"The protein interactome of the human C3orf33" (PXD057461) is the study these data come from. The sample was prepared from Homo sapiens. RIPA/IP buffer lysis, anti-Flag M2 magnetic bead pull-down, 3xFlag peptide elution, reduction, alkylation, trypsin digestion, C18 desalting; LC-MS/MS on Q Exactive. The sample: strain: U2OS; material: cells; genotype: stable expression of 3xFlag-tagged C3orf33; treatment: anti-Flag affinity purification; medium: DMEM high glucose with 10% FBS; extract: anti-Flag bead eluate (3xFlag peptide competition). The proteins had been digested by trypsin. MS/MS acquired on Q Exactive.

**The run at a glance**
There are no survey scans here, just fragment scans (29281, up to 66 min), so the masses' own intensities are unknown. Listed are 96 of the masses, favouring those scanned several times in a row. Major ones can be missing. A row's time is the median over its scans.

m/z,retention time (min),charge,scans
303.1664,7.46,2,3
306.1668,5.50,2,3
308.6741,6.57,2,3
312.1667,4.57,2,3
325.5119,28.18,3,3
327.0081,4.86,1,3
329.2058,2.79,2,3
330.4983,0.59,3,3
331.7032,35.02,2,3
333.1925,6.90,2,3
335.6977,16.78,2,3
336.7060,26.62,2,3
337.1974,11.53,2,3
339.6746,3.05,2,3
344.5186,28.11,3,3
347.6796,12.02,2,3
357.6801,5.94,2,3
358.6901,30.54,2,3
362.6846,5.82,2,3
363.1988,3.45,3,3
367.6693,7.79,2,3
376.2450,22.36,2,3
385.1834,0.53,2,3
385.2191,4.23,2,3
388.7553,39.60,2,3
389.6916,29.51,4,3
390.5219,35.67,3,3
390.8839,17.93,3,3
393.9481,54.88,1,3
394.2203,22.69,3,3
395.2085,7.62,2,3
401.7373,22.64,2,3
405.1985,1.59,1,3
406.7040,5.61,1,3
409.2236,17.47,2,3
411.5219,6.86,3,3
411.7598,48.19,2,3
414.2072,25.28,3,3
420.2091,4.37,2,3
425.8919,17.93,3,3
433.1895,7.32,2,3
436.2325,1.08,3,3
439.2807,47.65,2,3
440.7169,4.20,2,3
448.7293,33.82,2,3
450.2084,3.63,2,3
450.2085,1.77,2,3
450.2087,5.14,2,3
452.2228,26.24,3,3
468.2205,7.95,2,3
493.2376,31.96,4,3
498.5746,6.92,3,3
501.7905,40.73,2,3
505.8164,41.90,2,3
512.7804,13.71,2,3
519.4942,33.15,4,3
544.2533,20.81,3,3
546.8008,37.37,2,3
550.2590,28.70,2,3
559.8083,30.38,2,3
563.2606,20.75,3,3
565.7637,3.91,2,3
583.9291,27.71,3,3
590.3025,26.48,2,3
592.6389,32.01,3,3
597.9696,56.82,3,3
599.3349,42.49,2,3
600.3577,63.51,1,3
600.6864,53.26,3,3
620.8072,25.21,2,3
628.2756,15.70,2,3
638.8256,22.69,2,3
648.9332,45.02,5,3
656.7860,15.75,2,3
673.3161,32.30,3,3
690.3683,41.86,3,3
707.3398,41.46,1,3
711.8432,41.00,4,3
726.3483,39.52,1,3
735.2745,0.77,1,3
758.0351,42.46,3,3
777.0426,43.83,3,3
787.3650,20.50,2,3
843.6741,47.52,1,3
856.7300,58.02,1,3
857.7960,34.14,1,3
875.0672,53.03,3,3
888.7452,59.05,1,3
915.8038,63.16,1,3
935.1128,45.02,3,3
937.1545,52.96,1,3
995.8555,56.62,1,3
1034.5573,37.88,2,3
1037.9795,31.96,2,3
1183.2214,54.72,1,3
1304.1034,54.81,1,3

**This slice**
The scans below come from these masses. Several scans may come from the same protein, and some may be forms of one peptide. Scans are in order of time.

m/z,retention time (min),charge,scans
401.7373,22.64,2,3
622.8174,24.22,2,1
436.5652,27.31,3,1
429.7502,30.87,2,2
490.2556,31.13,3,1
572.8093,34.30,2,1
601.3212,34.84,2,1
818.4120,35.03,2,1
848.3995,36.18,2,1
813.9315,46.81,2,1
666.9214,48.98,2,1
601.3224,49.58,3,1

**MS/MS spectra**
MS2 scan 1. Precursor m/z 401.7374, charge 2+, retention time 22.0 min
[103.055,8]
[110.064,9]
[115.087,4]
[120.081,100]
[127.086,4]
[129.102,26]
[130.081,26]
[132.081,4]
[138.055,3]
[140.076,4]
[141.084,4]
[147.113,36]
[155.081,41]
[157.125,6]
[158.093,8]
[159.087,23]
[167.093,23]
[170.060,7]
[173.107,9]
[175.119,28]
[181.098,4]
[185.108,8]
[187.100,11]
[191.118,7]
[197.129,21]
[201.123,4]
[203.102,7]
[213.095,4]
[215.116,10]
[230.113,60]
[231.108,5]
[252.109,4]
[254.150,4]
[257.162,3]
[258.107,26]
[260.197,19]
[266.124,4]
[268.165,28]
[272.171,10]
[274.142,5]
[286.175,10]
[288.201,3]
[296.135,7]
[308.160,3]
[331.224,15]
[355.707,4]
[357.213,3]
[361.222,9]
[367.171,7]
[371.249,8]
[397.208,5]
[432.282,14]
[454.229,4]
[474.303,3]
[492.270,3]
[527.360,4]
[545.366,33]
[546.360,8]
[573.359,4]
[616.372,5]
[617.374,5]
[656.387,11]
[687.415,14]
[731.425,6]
Sequence: unidentified

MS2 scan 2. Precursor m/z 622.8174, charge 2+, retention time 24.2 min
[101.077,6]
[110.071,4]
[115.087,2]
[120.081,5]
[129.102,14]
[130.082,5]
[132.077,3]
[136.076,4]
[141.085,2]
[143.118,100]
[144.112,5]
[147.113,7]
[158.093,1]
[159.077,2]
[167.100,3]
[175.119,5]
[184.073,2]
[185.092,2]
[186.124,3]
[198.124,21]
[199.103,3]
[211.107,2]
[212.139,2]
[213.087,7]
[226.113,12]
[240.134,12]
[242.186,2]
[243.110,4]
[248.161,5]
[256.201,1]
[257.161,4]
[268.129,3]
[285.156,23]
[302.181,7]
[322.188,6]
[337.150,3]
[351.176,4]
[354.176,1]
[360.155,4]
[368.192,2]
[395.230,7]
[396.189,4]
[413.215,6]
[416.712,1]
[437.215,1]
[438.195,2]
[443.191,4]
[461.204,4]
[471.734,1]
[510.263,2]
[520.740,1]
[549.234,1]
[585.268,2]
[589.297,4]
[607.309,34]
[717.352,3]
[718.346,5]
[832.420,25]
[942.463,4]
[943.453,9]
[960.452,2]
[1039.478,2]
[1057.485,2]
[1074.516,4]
Sequence: (cam)-LNQPQPDFTK
Confidence: highly likely, 85%
Source protein: Unconventional myosin-Id (MYO1D, O94832)
Peaks accounted for: 143.12 a1 | 607.31 y5 | 832.42 y7 | 285.16 b2 | 129.10 y1-H2O | 943.45 y8-NH3 | 147.11 y1 | 213.09 internal PD | 395.23 y3 | 413.22 b3 | 248.16 y2 | 718.35 b6-NH3 | 120.08 immonium F | 1074.52 y9 | 360.16 internal PDF | 257.16 a2 | 589.30 y5-H2O | 942.46 y8-H2O | 461.20 internal PDFT | 396.19 b3-NH3 | 243.11 internal NQ | 268.13 b2-NH3 | 717.35 y6-H2O | 585.27 internal PQPDF | 438.20 internal PQPD | 368.19 y6²⁺ | 510.26 b4 | 185.09 internal PD-CO | 416.71 y7²⁺ | 354.18 internal QPQ | 471.73 y8-H2O²⁺

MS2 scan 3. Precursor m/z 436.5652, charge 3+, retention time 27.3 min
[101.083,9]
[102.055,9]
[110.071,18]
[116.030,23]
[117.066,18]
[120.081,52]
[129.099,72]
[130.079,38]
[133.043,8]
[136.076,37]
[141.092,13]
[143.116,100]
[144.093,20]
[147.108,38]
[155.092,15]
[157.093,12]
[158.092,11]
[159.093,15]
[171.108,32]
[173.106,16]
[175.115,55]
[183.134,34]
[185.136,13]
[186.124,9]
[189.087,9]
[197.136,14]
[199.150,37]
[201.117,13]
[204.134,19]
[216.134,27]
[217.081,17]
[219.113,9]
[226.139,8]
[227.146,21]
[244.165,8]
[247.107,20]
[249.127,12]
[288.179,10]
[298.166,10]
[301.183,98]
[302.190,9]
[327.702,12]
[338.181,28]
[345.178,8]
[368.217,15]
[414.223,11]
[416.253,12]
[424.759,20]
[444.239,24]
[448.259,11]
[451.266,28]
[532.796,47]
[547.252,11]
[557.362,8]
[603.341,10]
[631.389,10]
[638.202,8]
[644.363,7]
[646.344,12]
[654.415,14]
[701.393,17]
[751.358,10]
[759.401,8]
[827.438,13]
Sequence: KTDVISDTFPGK
Confidence: almost certain, 99%
Source protein: Uncharacterized protein KIAA1671 (KIAA1671, Q9BY89)
Peaks accounted for: 301.18 y3 | 120.08 immonium F | 444.24 b4 | 204.13 y2 | 416.25 a4 | 448.26 y4 | 751.36 y7 | 186.12 y2-H2O | 759.40 b7 | 345.18 b3 | 644.36 b6

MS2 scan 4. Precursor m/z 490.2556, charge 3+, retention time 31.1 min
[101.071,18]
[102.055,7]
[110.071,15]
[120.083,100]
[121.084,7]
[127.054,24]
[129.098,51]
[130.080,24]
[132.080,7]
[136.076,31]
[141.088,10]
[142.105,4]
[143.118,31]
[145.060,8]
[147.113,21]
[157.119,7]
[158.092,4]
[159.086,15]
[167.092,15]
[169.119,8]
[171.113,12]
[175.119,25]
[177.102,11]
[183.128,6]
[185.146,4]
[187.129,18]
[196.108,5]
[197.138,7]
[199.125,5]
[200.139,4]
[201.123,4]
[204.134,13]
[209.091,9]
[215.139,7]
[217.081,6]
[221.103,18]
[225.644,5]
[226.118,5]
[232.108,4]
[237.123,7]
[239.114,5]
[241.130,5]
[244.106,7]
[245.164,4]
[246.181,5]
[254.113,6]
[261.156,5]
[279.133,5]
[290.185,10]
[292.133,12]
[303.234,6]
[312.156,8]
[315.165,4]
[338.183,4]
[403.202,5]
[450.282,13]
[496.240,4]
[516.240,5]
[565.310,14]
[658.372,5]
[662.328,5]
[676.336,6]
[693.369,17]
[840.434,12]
Sequence: NKD(cam)TLFQDFKR
Confidence: about even, 40%
Alternatives: (cam)-NKDTLFQDFKR (less likely, 20%)
Positional isomers that this scan does not fully resolve.
Source protein: Unconventional myosin-Id (MYO1D, O94832), if the peptide is right
Fragments explained for the first candidate: 120.08 immonium F | 175.12 y1 | 101.07 immonium Q | 693.37 y5 | 565.31 y4 | 450.28 y3 | 840.43 y6 | 676.34 y5-NH3 | 226.12 b2-NH3 | 516.24 b4 | 225.64 y3²⁺ | 315.17 b5²⁺ | 158.09 y1-NH3 | 338.18 y5-H2O²⁺

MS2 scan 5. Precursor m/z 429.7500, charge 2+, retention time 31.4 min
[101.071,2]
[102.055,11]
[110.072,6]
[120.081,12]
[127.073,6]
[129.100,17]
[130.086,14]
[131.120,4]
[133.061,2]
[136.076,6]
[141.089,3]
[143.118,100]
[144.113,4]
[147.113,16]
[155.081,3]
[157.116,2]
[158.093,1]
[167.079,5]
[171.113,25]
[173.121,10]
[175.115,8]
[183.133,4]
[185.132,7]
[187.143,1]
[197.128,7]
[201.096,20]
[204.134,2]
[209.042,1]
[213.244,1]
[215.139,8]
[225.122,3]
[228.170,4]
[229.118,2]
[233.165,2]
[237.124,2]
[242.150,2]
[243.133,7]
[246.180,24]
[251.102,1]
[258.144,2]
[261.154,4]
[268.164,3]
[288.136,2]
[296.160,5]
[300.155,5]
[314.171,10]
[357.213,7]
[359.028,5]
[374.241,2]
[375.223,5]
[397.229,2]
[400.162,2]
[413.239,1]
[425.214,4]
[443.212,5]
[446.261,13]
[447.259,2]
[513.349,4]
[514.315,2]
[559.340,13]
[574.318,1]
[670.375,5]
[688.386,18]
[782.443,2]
Sequence: GLELAEVK
Confidence: almost certain, 99%
Source protein: Uncharacterized protein KIAA1671 (KIAA1671, Q9BY89)
Peaks accounted for: 143.12 a2 | 171.11 b2 | 246.18 y2 | 688.39 y6 | 147.11 y1 | 130.09 y1-NH3 | 446.26 y4 | 559.34 y5 | 102.06 immonium E | 314.17 internal ELA | 215.14 internal LE-CO | 357.21 y3-H2O | 243.13 internal LE | 443.21 internal ELAE | 670.38 y6-H2O | 300.16 b3 | 296.16 internal ELA-H2O | 375.22 y3 | 228.17 y2-H2O | 225.12 internal LE-H2O | 229.12 internal EV | 413.24 b4

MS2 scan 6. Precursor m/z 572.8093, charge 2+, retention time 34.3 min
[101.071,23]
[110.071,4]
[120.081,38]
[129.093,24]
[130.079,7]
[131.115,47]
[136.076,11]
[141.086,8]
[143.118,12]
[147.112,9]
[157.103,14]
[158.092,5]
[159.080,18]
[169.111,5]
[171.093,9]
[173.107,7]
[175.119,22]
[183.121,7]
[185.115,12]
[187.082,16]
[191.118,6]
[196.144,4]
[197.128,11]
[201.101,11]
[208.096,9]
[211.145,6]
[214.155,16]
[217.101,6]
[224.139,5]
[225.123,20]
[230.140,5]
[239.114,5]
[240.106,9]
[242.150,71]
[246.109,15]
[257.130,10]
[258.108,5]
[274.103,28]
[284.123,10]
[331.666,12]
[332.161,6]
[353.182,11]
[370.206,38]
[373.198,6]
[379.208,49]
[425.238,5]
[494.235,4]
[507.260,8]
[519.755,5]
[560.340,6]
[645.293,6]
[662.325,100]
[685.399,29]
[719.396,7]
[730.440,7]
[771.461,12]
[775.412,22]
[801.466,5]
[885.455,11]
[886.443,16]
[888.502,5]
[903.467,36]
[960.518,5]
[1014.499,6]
Sequence: LQQLPADFGR
Confidence: almost certain, 99%
Source protein: Leucine-rich repeat-containing protein 59 (LRRC59, Q96AG4)
Peaks accounted for: 662.33 y6 | 242.15 b2 | 379.21 y3 | 120.08 immonium F | 370.21 b3 | 903.47 y8 | 101.07 immonium Q | 175.12 y1 | 775.41 y7 | 225.12 b2-NH3 | 886.44 y8-NH3 | 214.16 a2 | 331.67 y6²⁺ | 885.46 y8-H2O | 353.18 b3-NH3 | 284.12 internal PAD | 507.26 y9-H2O²⁺ | 211.15 internal LP | 1014.50 y9-NH3 | 645.29 y6-NH3 | 158.09 y1-NH3 | 224.14 b2-H2O | 494.24 y4

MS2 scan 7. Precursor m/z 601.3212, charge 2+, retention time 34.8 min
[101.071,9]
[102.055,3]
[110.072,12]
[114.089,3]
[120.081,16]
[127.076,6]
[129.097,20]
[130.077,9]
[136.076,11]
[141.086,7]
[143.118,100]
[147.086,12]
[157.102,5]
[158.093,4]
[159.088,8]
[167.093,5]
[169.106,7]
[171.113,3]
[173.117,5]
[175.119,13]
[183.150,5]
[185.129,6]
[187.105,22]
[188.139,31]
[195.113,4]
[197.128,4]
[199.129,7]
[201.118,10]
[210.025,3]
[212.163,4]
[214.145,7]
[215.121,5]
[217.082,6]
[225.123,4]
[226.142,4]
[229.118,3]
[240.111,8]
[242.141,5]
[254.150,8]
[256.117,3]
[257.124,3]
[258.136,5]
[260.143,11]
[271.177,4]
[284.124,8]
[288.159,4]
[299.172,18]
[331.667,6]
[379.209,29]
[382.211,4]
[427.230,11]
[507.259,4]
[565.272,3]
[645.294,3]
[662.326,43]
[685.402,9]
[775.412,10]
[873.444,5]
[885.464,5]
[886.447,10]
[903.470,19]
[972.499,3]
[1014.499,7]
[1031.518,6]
Against scan 6, this peptide measures about 57.02 Da heavier. Recurring here: scan 6's y1, y3, y6, y6²⁺, y7 and y8. Moved by the same mass: scan 6's b2 to 299.17, b3 to 427.23.
Sequence: (cam)-LQQLPADFGR
Confidence: highly likely, 85%
Source protein: Leucine-rich repeat-containing protein 59 (LRRC59, Q96AG4)
Peaks accounted for: 143.12 a1 | 662.33 y6 | 379.21 y3 | 903.47 y8 | 299.17 b2 | 120.08 immonium F | 175.12 y1 | 427.23 b3 | 775.41 y7 | 886.45 y8-NH3 | 101.07 immonium Q | 284.12 internal PAD | 1014.50 y9-NH3 | 1031.52 y9 | 331.67 y6²⁺ | 885.46 y8-H2O | 271.18 a2 | 507.26 y9-H2O²⁺ | 158.09 y1-NH3 | 645.29 y6-NH3 | 565.27 y5 | 257.12 internal QQ | 171.11 b1

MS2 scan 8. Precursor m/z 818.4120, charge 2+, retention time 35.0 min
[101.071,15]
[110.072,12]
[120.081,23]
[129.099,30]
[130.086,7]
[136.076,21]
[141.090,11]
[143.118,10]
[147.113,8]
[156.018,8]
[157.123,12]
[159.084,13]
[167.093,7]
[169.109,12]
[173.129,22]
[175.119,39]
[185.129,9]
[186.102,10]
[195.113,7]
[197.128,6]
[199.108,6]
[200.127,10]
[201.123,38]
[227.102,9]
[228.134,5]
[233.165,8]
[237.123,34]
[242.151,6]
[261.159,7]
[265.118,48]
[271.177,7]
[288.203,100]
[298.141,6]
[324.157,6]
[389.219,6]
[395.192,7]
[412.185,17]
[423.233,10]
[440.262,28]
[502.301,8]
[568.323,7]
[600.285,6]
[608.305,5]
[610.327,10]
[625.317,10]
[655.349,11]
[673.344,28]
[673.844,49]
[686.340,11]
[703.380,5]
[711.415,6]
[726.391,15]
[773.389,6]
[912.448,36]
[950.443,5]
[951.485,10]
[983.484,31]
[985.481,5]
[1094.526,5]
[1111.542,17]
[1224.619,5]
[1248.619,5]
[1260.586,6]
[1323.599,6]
Sequence: TYFLQAGEASGAPPAR
Confidence: almost certain, 99%
Source protein: Uncharacterized protein KIAA1671 (KIAA1671, Q9BY89)
Peaks accounted for: 265.12 b2 | 175.12 y1 | 912.45 y10 | 237.12 a2 | 983.48 y11 | 440.26 y4 | 120.08 immonium F | 136.08 immonium Y | 412.19 b3 | 1111.54 y12 | 101.07 immonium Q | 726.39 y8 | 655.35 y7 | 423.23 y4-NH3 | 568.32 y6 | 389.22 internal FLQ | 1224.62 y13 | 1094.53 y12-NH3

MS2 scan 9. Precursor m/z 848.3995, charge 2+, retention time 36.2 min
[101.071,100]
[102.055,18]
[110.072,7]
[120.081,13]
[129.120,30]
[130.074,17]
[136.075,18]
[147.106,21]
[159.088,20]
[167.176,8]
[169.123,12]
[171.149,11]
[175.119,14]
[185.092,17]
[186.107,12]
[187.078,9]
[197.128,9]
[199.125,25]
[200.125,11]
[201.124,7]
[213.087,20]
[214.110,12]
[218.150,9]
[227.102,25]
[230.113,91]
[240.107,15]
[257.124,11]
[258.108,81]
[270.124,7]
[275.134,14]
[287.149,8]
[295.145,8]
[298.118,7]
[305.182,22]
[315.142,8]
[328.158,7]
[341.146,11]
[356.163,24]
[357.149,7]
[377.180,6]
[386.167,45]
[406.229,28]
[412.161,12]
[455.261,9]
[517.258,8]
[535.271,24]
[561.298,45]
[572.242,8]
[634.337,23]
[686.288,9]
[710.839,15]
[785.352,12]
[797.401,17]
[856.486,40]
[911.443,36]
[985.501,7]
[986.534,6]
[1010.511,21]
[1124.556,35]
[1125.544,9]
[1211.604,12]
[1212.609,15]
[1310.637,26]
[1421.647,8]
Sequence: (cam)-AEQWNVNYVETSAK
Confidence: more likely than not, 70%
Source protein: Ras-related protein Ral-A (RALA, P11233), if the peptide is right
Peaks accounted for: 101.07 a1 | 230.11 a2 | 258.11 b2 | 386.17 b3 | 911.44 y8 | 1124.56 y10 | 406.23 y4 | 1310.64 y11 | 535.27 y5 | 634.34 y6 | 305.18 y3 | 1010.51 y9 | 102.06 immonium E | 136.08 immonium Y | 797.40 y7 | 710.84 y12-H2O²⁺ | 785.35 b6 | 218.15 y2 | 686.29 b5 | 287.15 internal QW-CO | 315.14 internal QW | 572.24 b4 | 517.26 y5-H2O | 201.12 y2-NH3 | 377.18 internal VNY

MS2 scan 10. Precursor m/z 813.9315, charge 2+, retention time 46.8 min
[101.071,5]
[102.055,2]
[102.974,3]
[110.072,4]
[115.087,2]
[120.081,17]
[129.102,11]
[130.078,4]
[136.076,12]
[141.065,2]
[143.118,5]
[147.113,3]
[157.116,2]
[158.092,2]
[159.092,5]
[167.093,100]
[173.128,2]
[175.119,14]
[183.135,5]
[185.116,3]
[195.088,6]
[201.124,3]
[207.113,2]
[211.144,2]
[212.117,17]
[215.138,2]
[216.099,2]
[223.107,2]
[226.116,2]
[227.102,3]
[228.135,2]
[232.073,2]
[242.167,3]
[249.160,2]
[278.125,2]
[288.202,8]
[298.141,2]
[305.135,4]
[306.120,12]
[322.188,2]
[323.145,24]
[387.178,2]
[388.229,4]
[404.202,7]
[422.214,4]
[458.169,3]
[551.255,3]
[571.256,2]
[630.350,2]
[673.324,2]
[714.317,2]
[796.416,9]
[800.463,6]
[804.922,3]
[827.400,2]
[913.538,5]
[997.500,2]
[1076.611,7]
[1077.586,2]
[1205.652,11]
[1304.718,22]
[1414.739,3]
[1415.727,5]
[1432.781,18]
Sequence: H(cam)QVEYLGLLENVR
Confidence: more likely than not, 70%
Alternatives: (cam)-HQVEYLGLLENVR (less likely, 20%)
Positional isomers that this scan does not fully resolve.
Source protein: Unconventional myosin-Id (MYO1D, O94832)
Fragments explained for the first candidate: 167.09 a1 | 323.15 b2 | 1304.72 y11 | 1432.78 y12 | 175.12 y1 | 306.12 b2-NH3 | 136.08 immonium Y | 1205.65 y10 | 1076.61 y9 | 404.20 b3-H2O | 800.46 y7 | 101.07 immonium Q | 913.54 y8 | 1415.73 y12-NH3 | 388.23 y3 | 305.14 b2-H2O | 422.21 b3 | 110.07 immonium H | 551.26 b4 | 804.92 prec-H2O²⁺ | 102.06 immonium E | 997.50 b8 | 630.35 y5 | 158.09 y1-NH3 | 827.40 b6 | 714.32 b5 | 228.14 internal QV

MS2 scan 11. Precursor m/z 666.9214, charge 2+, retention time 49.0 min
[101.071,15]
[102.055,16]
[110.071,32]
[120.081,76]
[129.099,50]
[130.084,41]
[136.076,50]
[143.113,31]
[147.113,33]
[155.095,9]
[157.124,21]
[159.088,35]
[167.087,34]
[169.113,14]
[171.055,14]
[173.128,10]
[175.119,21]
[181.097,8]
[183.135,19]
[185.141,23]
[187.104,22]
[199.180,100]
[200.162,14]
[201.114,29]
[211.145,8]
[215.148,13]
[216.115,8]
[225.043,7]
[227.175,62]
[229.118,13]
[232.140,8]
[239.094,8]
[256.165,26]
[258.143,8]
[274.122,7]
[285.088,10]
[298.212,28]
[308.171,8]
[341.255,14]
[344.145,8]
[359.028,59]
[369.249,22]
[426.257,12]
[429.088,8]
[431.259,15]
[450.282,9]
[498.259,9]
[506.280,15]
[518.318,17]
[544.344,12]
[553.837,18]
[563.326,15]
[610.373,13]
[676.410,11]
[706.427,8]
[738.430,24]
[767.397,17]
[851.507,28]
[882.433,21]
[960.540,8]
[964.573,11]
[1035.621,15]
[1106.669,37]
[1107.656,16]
Sequence: ILAAILH(cam)LGNLK
Confidence: highly likely, 90%
Source protein: Unconventional myosin-Id (MYO1D, O94832)
Peaks accounted for: 199.18 a2 | 227.18 b2 | 1106.67 y10 | 147.11 y1 | 110.07 immonium H | 851.51 y7 | 298.21 b3 | 256.17 internal LAA | 738.43 y6 | 369.25 b4 | 553.84 y10²⁺ | 518.32 y9²⁺ | 1035.62 y9 | 431.26 y4 | 341.26 a4 | 610.37 y11²⁺ | 426.26 y7²⁺ | 544.34 y5

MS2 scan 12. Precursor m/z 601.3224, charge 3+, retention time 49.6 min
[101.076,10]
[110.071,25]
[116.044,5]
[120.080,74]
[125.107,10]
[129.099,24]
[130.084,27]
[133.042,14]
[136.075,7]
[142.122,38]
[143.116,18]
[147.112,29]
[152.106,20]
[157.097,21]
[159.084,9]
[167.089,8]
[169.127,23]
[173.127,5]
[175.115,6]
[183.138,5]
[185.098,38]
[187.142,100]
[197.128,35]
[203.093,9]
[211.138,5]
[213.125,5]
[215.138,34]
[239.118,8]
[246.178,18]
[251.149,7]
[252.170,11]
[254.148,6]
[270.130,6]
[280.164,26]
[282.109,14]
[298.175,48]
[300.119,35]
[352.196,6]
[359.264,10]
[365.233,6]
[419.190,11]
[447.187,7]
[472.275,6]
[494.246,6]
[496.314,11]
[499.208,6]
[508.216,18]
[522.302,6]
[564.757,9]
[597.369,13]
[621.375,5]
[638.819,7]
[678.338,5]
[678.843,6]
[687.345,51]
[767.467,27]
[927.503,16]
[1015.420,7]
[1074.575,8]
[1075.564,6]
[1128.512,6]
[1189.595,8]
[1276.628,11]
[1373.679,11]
Sequence: LTTLPSDFC(cam)GLTHLVK
Confidence: almost certain, 99%
Source protein: Leucine-rich repeat-containing protein 59 (LRRC59, Q96AG4)
Peaks accounted for: 187.14 a2 | 120.08 immonium F | 687.35 y12²⁺ | 298.18 b3-H2O | 197.13 b2-H2O | 300.12 internal PSD | 215.14 b2 | 147.11 y1 | 130.08 y1-NH3 | 767.47 y7 | 110.07 immonium H | 246.18 y2 | 927.50 y8 | 282.11 internal PSD-H2O | 133.04 immonium C(cam) | 597.37 y5 | 1276.63 y11 | 1373.68 y12 | 359.26 y3 | 1074.58 y9 | 1189.60 y10 | 251.15 internal HL | 447.19 internal PSDF | 638.82 y11²⁺ | 352.20 internal LTH | 678.84 y12-H2O²⁺ isotope | 678.34 y12-H2O²⁺

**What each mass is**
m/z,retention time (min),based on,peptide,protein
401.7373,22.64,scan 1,not assigned,-
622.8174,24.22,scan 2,(cam)-LNQPQPDFTK,MYO1D
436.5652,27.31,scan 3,KTDVISDTFPGK,KIAA1671
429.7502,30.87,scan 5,GLELAEVK,KIAA1671
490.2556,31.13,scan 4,NKD(cam)TLFQDFKR (only a guess),"MYO1D, if the peptide is right"
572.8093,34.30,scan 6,LQQLPADFGR,LRRC59
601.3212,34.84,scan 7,(cam)-LQQLPADFGR,LRRC59
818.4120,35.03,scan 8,TYFLQAGEASGAPPAR,KIAA1671
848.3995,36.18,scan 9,(cam)-AEQWNVNYVETSAK (uncertain),"RALA, if the peptide is right"
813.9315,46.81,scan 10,H(cam)QVEYLGLLENVR (site uncertain),MYO1D
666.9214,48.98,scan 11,ILAAILH(cam)LGNLK,MYO1D
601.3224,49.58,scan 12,LTTLPSDFC(cam)GLTHLVK,LRRC59

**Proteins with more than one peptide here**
- Scans 2, 10 and 11: 3 peptides of Unconventional myosin-Id (MYO1D, O94832). These scans cover residues 270-281, 608-620 and 985-994 of its 1006 residues. Scan 4 may belong here too.
- Scans 3, 5 and 8: 3 peptides of Uncharacterized protein KIAA1671 (KIAA1671, Q9BY89). These scans cover residues 31-46, 410-417 and 1178-1189 of its 1806 residues.
- Scans 6, 7 and 12: 2 peptides of Leucine-rich repeat-containing protein 59 (LRRC59, Q96AG4). These scans cover residues 51-66 and 74-83 of its 307 residues.